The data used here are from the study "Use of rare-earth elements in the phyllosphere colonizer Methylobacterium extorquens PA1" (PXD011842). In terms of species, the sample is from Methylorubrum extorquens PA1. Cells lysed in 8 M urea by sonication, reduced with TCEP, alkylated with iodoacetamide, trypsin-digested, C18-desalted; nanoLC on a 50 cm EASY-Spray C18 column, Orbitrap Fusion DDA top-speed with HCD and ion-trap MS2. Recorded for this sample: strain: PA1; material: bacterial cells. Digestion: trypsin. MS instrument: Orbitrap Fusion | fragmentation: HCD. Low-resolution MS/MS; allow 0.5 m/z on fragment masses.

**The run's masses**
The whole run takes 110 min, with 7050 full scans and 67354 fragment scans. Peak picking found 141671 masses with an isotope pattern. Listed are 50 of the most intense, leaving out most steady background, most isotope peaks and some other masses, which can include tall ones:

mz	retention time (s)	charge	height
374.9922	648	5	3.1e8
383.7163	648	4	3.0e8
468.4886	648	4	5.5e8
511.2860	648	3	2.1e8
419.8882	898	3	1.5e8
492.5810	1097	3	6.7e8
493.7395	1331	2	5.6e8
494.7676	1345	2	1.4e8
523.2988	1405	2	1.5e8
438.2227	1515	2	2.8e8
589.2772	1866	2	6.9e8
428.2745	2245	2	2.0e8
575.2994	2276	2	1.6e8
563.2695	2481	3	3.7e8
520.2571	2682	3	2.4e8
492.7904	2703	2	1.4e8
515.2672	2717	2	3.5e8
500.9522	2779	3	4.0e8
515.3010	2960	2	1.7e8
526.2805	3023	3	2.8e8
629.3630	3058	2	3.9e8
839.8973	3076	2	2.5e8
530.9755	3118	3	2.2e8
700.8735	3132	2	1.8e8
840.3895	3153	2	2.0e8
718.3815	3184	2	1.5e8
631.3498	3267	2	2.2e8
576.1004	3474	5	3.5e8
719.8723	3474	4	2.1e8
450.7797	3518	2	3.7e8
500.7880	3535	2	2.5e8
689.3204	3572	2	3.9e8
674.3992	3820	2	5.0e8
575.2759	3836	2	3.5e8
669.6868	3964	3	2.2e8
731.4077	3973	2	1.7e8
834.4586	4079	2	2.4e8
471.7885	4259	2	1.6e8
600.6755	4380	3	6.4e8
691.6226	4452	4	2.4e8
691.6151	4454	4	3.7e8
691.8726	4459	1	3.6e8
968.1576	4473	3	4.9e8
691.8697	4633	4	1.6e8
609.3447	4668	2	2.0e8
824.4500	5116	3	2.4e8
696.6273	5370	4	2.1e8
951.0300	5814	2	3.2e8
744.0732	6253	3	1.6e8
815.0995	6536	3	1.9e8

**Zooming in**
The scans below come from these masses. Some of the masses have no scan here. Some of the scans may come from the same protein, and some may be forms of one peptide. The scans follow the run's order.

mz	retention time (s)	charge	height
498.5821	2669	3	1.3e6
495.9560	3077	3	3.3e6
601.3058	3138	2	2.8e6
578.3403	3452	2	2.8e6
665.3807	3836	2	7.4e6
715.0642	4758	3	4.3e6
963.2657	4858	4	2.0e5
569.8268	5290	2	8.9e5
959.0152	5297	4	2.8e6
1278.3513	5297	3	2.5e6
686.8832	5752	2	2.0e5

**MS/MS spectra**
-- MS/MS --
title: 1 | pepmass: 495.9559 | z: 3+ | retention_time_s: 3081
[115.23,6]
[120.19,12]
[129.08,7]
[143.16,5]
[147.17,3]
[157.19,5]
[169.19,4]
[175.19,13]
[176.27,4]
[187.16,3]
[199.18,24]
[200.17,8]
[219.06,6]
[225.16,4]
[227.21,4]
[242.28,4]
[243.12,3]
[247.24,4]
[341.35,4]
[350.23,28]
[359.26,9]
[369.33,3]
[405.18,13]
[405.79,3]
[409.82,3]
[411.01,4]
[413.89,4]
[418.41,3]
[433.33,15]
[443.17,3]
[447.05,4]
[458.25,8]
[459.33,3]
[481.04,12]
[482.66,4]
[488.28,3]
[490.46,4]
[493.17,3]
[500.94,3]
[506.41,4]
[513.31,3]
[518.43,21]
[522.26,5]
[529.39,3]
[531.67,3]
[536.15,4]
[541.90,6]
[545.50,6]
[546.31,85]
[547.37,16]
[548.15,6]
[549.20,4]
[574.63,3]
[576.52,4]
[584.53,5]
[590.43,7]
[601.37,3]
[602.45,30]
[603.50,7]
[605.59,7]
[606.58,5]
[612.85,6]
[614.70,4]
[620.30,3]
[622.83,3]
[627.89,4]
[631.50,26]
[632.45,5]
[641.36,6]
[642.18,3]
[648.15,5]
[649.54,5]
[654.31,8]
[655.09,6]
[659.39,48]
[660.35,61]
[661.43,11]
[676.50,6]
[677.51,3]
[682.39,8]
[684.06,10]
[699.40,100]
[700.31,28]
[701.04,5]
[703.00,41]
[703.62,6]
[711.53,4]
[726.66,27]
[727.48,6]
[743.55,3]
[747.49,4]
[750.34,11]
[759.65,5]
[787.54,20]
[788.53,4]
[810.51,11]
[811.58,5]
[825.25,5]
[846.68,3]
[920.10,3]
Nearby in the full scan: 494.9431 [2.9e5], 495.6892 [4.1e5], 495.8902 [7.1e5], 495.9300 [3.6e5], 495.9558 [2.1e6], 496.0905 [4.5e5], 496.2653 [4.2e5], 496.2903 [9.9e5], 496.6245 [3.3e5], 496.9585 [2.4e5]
Fragment ions: 175.19: y1 +R, 359.26: y3 +AL, 488.28: y4 +E, 602.45: y6 +GG, 699.40: y7 +P, 350.23: y7(2+), 433.33: b3 +RLY, 546.31: b4 +L, 659.39: b5 +I, 787.54: b6 +Q, 682.39: y7-NH3, 529.39: b4-NH3, 631.50: a5, 405.18: y8-H2O(2+) or a3, 518.43: y10-H2O(2+) or a4, 547.37: b4+i, 603.50: y6+i, 700.31: y7+i, 788.53: b6+i
Sequence: RLYLIQPGGEALR
Match probability: 99%
Protein: L,D-transpeptidase (KEC54_14920, A0A2N9AQX6, Methylorubrum extorquens)

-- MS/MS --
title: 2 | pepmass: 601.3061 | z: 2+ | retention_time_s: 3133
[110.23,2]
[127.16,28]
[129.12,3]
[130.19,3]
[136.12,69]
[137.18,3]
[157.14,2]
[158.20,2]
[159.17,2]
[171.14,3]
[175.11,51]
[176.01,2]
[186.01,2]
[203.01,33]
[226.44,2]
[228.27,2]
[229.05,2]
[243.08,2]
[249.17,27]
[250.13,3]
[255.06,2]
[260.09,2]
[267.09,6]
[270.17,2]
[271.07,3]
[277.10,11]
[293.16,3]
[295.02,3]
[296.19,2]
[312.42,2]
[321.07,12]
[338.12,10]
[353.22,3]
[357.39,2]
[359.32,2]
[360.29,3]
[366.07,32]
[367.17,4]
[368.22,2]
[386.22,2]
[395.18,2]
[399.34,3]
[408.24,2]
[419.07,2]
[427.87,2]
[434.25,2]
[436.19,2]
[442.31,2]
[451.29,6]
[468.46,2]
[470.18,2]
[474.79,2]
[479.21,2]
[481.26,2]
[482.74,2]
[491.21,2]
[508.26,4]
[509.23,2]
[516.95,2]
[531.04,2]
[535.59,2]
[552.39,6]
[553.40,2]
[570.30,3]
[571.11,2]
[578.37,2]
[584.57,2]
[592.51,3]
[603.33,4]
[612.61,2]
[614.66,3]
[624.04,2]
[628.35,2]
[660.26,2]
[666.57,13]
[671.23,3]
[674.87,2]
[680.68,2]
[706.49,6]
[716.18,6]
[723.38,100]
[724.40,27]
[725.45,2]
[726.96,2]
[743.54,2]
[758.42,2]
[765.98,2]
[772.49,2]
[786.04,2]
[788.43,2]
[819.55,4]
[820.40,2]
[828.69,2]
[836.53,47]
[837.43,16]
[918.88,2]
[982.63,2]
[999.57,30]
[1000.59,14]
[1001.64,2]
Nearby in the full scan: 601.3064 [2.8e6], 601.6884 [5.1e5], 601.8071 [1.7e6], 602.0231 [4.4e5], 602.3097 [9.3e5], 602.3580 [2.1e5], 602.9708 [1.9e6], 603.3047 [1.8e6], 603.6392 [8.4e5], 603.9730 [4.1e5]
Fragment ions: 552.39: y4, 666.57: y5 +N, 723.38: y6 +G, 836.53: y7 +L, 999.57: y8 +Y, 203.01: b2 +AM, 366.07: b3 +Y, 321.07: y2-NH3, 434.25: y3-NH3, 819.55: y7-NH3, 508.26: a5, 175.11: y1 or a2, 338.12: y2 or a3, 136.12: Y immonium, 367.17: b3+i, 553.40: y4+i, 724.40: y6+i, 820.40: y7-NH3+i, 837.43: y7+i, 1000.59: y8+i
Sequence: AMYLGNTIYR
Match probability: 99%
Protein: L,D-transpeptidase (KEC54_14920, A0A2N9AQX6, Methylorubrum extorquens)

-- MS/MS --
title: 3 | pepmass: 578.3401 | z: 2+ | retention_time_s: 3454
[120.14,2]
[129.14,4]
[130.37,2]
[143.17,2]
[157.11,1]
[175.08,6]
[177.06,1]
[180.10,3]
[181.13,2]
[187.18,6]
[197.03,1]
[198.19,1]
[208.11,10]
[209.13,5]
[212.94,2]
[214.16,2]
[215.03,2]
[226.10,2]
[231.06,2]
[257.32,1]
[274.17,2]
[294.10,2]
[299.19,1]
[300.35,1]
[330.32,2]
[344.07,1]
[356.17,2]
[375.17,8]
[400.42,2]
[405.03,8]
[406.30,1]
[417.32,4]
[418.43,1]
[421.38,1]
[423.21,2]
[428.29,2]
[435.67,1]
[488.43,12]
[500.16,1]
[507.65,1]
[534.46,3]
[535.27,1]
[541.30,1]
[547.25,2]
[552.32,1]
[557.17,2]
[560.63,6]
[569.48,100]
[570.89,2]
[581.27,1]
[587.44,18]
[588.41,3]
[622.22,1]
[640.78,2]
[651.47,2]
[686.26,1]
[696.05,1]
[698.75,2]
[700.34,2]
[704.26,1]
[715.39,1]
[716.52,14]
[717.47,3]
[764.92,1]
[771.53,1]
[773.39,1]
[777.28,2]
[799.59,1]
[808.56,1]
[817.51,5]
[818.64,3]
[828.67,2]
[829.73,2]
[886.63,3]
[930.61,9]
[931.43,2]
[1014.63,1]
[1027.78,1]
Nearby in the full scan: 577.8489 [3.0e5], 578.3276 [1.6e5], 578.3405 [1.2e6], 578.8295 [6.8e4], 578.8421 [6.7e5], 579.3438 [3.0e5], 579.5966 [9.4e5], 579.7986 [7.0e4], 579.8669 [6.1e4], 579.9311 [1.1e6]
Fragment ions: 175.08: y1 +R, 274.17: y2 +V, 375.17: y3 +T, 488.43: y4 +L, 587.44: y5 +V, 716.52: y6 +E, 817.51: y7 +T, 930.61: y8 +L, 208.11: b2-H2O, 651.47: b6-NH3, 569.48: precursor-H2O(2+), 588.41: y5+i, 717.47: y6+i, 818.64: y7+i, 931.43: y8+i
Sequence: QPLTEVLTVR
Match probability: 99%
Protein: L,D-transpeptidase (KEC54_14920, A0A2N9AQX6, Methylorubrum extorquens)

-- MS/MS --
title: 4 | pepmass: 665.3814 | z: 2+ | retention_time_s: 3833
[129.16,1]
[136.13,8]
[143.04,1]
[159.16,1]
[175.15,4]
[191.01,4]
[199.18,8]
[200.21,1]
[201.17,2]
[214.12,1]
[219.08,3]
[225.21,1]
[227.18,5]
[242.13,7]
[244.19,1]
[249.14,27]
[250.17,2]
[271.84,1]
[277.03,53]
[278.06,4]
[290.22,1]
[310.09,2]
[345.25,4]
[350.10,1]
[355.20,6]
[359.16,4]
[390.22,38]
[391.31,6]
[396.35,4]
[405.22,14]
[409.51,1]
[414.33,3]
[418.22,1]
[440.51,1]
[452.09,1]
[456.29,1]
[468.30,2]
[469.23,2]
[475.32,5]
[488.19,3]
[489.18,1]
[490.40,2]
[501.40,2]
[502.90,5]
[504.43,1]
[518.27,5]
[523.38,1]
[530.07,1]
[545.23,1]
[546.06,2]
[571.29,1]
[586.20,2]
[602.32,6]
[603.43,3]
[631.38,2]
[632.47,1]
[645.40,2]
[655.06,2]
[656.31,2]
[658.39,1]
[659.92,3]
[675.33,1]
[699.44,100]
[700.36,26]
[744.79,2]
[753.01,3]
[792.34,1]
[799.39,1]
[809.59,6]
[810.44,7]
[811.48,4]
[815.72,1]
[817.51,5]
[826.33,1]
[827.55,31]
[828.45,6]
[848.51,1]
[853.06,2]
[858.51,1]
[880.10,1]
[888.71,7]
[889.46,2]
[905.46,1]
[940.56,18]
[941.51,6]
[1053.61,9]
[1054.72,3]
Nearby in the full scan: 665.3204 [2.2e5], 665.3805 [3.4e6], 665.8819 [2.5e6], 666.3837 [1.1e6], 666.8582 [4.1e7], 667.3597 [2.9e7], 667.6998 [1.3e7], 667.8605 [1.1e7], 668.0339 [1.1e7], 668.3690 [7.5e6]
Relative to scan 1, this peptide measures about 156.10 Da lighter. Recurring here: scan 1's y1, y3, y4, y6 and y7. Moved by the same mass: scan 1's b3 to 277.03 (b2 here), b4 to 390.22 (b3 here).
Fragment ions: 175.15: y1 +R, 359.16: y3 +AL, 488.19: y4 +E, 602.32: y6 +GG, 699.44: y7 +P, 827.55: y8 +Q, 414.33: y8(2+), 940.56: y9 +I, 1053.61: y10 +L, 277.03: b2 +LY, 390.22: b3 +L, 810.44: y8-NH3, 405.22: y8-H2O(2+), 249.14: a2, 475.32: a4, 136.13: Y immonium, 391.31: b3+i, 489.18: y4+i, 700.36: y7+i, 811.48: y8-NH3+i, 828.45: y8+i, 941.51: y9+i, 1054.72: y10+i
Sequence: LYLIQPGGEALR
Match probability: 99%
Protein: L,D-transpeptidase (KEC54_14920, A0A2N9AQX6, Methylorubrum extorquens)

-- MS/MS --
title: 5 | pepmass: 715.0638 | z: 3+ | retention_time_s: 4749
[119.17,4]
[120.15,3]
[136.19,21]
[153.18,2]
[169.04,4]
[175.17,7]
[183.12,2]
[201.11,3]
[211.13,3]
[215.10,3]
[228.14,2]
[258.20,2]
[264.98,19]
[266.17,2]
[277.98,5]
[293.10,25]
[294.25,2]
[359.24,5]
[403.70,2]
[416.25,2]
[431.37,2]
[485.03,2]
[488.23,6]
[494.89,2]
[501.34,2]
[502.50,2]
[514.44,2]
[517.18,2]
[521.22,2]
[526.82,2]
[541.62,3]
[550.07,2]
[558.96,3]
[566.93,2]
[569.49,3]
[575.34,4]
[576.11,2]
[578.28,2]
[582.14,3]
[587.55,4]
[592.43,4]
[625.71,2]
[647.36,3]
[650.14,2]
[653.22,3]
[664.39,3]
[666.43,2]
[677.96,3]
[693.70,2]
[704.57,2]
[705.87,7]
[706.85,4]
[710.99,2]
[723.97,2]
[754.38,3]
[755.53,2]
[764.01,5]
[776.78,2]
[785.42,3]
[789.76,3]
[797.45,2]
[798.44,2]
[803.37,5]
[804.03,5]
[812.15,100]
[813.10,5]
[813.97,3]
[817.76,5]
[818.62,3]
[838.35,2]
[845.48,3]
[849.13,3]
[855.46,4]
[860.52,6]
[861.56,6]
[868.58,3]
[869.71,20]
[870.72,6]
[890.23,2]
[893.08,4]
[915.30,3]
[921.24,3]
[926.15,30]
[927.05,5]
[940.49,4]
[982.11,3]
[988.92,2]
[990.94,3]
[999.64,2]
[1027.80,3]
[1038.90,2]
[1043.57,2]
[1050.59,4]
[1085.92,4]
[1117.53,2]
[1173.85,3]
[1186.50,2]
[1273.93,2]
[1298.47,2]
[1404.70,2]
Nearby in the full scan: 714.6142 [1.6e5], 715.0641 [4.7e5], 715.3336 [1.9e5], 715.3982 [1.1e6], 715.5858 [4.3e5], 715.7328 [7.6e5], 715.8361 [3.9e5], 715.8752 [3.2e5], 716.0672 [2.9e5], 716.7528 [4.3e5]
Against scan 3, the neutral mass is about 987.50 Da heavier. Shared peaks include scan 3's y1, y4 and y5.
Fragment ions: 175.17: y1 +R, 488.23: y4 +LTV, 587.55: y5 +V, 1027.80: y9, 812.15: y14(2+), 869.71: y15(2+) +D, 926.15: y16(2+) +I, 293.10: b2 +YE, 521.22: b4 +ID, 558.96: b9(2+), 264.98: a2, 136.19: Y immonium
Sequence: YEIDPLTRQPLTEVLTVR
Match probability: 99%
Protein: L,D-transpeptidase (KEC54_14920, A0A2N9AQX6, Methylorubrum extorquens)

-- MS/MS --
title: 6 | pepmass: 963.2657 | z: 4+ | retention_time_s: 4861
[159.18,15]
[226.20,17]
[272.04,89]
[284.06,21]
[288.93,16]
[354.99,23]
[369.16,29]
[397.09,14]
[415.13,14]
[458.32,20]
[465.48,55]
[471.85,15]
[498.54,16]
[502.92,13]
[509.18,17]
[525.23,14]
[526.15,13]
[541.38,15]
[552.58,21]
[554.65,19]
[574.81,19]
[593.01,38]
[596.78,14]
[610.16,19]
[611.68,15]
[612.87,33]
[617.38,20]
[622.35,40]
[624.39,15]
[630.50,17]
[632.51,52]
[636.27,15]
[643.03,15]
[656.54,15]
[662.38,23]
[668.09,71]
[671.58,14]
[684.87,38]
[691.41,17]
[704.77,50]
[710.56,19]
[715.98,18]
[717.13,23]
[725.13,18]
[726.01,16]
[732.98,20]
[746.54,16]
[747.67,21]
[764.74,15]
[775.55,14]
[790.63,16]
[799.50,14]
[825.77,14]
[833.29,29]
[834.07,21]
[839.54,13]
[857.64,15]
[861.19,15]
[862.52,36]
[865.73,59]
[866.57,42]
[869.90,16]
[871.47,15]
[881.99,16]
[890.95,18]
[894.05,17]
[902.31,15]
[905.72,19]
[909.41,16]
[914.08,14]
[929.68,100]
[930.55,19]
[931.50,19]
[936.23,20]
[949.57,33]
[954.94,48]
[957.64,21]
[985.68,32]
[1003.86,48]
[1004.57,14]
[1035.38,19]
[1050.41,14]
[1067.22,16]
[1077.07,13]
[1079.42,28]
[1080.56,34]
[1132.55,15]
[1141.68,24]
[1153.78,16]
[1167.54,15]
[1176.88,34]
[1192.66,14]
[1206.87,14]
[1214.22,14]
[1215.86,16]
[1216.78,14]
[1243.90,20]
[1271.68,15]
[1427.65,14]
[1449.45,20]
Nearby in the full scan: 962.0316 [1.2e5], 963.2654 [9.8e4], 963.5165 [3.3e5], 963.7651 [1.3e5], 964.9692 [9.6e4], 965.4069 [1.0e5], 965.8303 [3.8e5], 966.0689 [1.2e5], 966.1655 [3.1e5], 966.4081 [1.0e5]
Fragment ions: 272.04: y2 +PR, 704.77: y6, 929.68: y8 +PQ, 465.48: y8(2+), 954.94: y19(2+), 1003.86: y20(2+) +P, 1192.66: b11, 632.51: b12(2+) +A, 668.09: b13(2+) +A, 1035.38: b21(2+), 1176.88: b24(2+) +PAD, 930.55: y8+i
Sequence: VRPQNTLPTANAALPADIPGAPADPLASTVPQM[+15.9949]TAIPR via the M+1 peak
Match probability: 90%
Protein: L,D-transpeptidase (KEC54_14920, A0A2N9AQX6, Methylorubrum extorquens)

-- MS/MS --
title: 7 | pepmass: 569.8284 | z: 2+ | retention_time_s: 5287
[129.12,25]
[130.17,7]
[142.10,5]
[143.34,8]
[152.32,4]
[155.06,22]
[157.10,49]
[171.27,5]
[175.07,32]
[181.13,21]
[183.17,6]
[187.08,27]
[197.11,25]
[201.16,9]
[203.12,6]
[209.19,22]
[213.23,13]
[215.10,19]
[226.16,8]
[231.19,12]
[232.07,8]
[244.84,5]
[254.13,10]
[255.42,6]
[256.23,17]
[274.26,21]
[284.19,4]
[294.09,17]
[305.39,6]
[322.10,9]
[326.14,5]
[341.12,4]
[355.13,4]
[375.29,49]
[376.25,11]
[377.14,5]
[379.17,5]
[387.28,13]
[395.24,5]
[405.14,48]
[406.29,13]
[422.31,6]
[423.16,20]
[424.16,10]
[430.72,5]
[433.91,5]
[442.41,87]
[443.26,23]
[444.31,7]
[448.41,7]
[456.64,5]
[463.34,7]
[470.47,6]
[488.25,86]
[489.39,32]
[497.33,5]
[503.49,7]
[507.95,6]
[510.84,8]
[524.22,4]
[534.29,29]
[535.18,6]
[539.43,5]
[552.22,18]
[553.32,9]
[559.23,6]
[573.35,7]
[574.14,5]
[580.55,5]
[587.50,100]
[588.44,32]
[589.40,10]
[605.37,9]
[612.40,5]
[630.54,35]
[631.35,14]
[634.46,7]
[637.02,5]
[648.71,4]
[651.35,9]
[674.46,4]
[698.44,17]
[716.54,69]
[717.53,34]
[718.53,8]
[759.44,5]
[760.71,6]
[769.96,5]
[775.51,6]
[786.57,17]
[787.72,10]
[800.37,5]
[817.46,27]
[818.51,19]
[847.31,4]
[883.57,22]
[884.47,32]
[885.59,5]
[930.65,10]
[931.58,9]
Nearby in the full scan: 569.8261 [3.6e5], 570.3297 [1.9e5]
Compared with scan 3, this peptide measures about 17.02 Da lighter. Shared peaks include scan 3's y1, y2, y3, y4, y5, y6, y7 and y8.
Fragment ions: 175.07: y1 +R, 274.26: y2 +V, 375.29: y3 +T, 488.25: y4 +L, 587.50: y5 +V, 716.54: y6 +E, 817.46: y7 +T, 930.65: y8 +L, 209.19: b2 +[-17.0265]-QP, 322.10: b3 +L, 423.16: b4 +T, 552.22: b5 +E, 651.35: b6 +V, 157.10: y1-H2O, 256.23: y2-H2O, 698.44: y6-H2O, 405.14: b4-H2O, 534.29: b5-H2O, 634.46: b6-NH3, 181.13: a2, 395.24: a4, 376.25: y3+i, 489.39: y4+i, 553.32: b5+i, 588.44: y5+i, 717.53: y6+i
Sequence: [-17.0265]-QPLTEVLTVR
Match probability: 99%
Protein: L,D-transpeptidase (KEC54_14920, A0A2N9AQX6, Methylorubrum extorquens)

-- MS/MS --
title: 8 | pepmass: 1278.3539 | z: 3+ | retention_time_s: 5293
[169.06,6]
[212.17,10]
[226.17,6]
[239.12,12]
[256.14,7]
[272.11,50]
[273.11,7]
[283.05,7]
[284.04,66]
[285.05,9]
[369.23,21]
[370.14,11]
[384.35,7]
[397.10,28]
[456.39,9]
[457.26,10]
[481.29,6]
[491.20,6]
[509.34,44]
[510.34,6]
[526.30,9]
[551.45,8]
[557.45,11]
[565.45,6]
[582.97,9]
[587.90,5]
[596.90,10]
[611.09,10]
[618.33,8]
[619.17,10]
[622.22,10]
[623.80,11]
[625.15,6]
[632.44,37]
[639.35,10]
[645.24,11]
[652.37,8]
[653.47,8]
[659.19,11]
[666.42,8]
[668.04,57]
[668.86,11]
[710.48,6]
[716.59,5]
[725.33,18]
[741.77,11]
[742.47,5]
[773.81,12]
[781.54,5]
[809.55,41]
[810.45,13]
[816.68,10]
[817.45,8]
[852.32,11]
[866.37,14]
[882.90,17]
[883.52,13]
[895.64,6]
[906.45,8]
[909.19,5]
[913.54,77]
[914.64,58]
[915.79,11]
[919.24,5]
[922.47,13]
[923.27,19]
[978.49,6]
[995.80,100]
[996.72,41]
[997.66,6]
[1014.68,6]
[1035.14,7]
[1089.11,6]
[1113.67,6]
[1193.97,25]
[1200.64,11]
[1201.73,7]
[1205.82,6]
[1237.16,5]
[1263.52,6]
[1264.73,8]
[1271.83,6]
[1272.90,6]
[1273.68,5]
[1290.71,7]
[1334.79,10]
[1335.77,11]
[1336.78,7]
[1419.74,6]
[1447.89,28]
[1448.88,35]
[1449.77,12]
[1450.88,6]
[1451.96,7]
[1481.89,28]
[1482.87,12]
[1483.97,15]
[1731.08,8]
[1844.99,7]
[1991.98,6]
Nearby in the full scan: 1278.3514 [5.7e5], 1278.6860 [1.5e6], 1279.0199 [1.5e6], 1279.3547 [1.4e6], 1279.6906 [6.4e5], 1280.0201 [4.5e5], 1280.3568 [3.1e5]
Fragment ions: 272.11: y2 +PR, 456.39: y4 +AI, 557.45: y5 +T, 816.68: y7 +QM, 913.54: y8 +P, 457.26: y8(2+), 1113.67: y10 +TV, 1200.64: y11 +S, 1271.83: y12 +A, 1481.89: y14 +PL, 741.77: y14(2+), 995.80: y20(2+), 1193.97: y24(2+), 256.14: b2 +VR, 481.29: b4 +PQ, 809.55: b7 +NTL, 906.45: b8 +P, 596.90: b11(2+) +TAN, 632.44: b12(2+) +A, 1334.79: b13 +A, 668.04: b13(2+), 1447.89: b14 +L, 1731.08: b17 +PAD, 866.37: b17(2+), 922.47: b18(2+) +I, 1035.14: b21(2+) +PGA, 895.64: y8-H2O, 239.12: b2-NH3, 1451.96: b30-H2O(2+), 781.54: a7, 810.45: b7+i, 914.64: y8+i, 1201.73: y11+i, 1272.90: y12+i, 1335.77: b13+i, 1482.87: y14+i
Sequence: VRPQNTLPTANAALPADIPGAPADPLASTVPQMTAIPR
Match probability: 99%
Protein: L,D-transpeptidase (KEC54_14920, A0A2N9AQX6, Methylorubrum extorquens)

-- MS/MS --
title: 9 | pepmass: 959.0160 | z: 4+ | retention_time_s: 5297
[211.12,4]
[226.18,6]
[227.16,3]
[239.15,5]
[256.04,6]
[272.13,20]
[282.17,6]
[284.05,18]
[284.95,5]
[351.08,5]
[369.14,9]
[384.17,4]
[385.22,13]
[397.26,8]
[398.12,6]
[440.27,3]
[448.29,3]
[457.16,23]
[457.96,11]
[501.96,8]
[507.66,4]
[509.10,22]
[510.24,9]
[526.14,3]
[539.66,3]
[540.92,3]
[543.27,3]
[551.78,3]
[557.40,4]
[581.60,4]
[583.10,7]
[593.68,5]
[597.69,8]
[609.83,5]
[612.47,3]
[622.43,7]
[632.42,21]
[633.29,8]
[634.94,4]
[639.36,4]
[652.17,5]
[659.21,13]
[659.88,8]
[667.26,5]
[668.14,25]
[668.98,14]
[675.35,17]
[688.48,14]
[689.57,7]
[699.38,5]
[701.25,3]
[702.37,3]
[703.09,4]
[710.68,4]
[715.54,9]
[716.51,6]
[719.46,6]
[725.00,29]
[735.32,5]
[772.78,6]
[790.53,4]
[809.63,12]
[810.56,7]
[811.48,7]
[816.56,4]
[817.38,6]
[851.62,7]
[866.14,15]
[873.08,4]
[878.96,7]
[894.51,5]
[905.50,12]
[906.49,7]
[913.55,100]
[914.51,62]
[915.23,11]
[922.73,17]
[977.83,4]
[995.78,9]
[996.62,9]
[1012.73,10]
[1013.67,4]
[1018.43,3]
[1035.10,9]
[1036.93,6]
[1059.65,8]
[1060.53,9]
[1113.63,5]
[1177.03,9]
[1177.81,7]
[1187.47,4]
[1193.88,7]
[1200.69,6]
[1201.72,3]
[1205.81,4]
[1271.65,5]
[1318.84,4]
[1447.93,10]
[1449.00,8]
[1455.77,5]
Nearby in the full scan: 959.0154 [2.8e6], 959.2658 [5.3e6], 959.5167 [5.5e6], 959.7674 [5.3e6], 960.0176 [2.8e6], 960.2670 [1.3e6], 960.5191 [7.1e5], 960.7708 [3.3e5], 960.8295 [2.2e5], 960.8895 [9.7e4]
The same neutral mass as scan 8, in a different charge state and at about the same time. Recurring here: scan 8's y2, y7, y8, y10, y11, y12, y20(2+) and y24(2+).
Fragment ions: 272.13: y2 +PR, 385.22: y3 +I, 688.48: y6 +MTA, 816.56: y7 +Q, 913.55: y8 +P, 1012.73: y9 +V, 1113.63: y10 +T, 1200.69: y11 +S, 1271.65: y12 +A, 995.78: y20(2+), 1193.88: y24(2+), 809.63: b7, 632.42: b12(2+), 668.14: b13(2+) +A, 1447.93: b14 +L, 866.14: b17(2+) +PAD, 922.73: b18(2+) +I, 1035.10: b21(2+) +PGA, 1177.03: b24(2+) +PAD, 689.57: y6+i, 810.56: b7+i, 914.51: y8+i, 1013.67: y9+i, 1201.72: y11+i, 1449.00: b14+i
Sequence: VRPQNTLPTANAALPADIPGAPADPLASTVPQMTAIPR
Match probability: 99%
Protein: L,D-transpeptidase (KEC54_14920, A0A2N9AQX6, Methylorubrum extorquens)

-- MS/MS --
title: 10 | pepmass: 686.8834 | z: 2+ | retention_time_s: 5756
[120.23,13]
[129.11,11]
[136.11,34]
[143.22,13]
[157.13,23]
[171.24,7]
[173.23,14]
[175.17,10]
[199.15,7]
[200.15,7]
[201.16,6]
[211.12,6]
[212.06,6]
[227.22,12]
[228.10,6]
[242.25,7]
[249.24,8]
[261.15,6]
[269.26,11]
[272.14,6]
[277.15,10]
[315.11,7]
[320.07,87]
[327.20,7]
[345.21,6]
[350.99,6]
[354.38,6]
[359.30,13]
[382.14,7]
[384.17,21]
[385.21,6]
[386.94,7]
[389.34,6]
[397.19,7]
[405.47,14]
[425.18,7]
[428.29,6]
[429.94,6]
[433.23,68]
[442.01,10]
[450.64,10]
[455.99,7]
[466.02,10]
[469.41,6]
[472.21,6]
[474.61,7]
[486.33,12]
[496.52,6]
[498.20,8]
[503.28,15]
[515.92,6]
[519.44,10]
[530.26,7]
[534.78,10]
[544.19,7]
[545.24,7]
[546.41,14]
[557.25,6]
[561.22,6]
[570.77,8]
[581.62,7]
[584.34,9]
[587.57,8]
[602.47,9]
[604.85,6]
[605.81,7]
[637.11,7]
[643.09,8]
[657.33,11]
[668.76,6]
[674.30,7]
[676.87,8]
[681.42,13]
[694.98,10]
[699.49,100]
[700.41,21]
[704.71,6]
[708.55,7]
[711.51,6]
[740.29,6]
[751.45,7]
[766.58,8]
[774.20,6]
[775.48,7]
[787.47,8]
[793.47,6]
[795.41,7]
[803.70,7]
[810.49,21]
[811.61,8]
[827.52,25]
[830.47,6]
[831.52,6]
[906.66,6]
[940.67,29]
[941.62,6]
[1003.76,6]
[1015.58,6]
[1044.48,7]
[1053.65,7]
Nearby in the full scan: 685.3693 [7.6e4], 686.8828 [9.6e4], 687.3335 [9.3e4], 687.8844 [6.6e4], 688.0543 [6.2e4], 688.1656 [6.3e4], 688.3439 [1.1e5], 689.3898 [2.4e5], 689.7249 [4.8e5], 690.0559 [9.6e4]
Relative to scan 4, this peptide measures about 43.00 Da heavier. Shared peaks include scan 4's y1, y3, y6, y7, y8, y9 and y10. Shifted by that mass: scan 4's b2 to 320.07, b3 to 433.23.
Fragment ions: 175.17: y1 +R, 359.30: y3 +AL, 602.47: y6 +GGE, 699.49: y7 +P, 827.52: y8 +Q, 940.67: y9 +I, 1053.65: y10 +L, 157.13: b1 +[+43.0058]-L, 320.07: b2 +Y, 433.23: b3 +L, 546.41: b4 +I, 584.34: y6-H2O, 681.42: y7-H2O, 657.33: b5-NH3, 129.11: a1, 405.47: y8-H2O(2+) or a3, 810.49: b7-H2O or y8-NH3, 136.11: Y immonium, 700.41: y7+i, 941.62: y9+i
Sequence: [+43.0058]-LYLIQPGGEALR
Match probability: 90%
Protein: L,D-transpeptidase (KEC54_14920, A0A2N9AQX6, Methylorubrum extorquens)

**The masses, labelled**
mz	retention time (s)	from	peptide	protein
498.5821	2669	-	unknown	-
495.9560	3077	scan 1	RLYLIQPGGEALR	L,D-transpeptidase (A0A2N9AQX6)
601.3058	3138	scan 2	AMYLGNTIYR	L,D-transpeptidase (A0A2N9AQX6)
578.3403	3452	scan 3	QPLTEVLTVR	L,D-transpeptidase (A0A2N9AQX6)
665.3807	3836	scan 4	LYLIQPGGEALR	L,D-transpeptidase (A0A2N9AQX6)
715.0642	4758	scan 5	YEIDPLTRQPLTEVLTVR	L,D-transpeptidase (A0A2N9AQX6)
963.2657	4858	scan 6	VRPQNTLPTANAALPADIPGAPADPLASTVPQM[+15.9949]TAIPR via the M+1 peak	L,D-transpeptidase (A0A2N9AQX6)
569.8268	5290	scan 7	[-17.0265]-QPLTEVLTVR	L,D-transpeptidase (A0A2N9AQX6)
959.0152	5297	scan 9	VRPQNTLPTANAALPADIPGAPADPLASTVPQMTAIPR	L,D-transpeptidase (A0A2N9AQX6)
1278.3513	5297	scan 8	VRPQNTLPTANAALPADIPGAPADPLASTVPQMTAIPR	L,D-transpeptidase (A0A2N9AQX6)
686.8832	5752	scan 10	[+43.0058]-LYLIQPGGEALR	L,D-transpeptidase (A0A2N9AQX6)

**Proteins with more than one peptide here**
- Scans 1, 2, 3, 4, 5, 6, 7, 8, 9 and 10: 6 peptides of L,D-transpeptidase (KEC54_14920, A0A2N9AQX6, Methylorubrum extorquens). These scans cover residues 25-80, 102-114 and 170-179 of its 222 residues.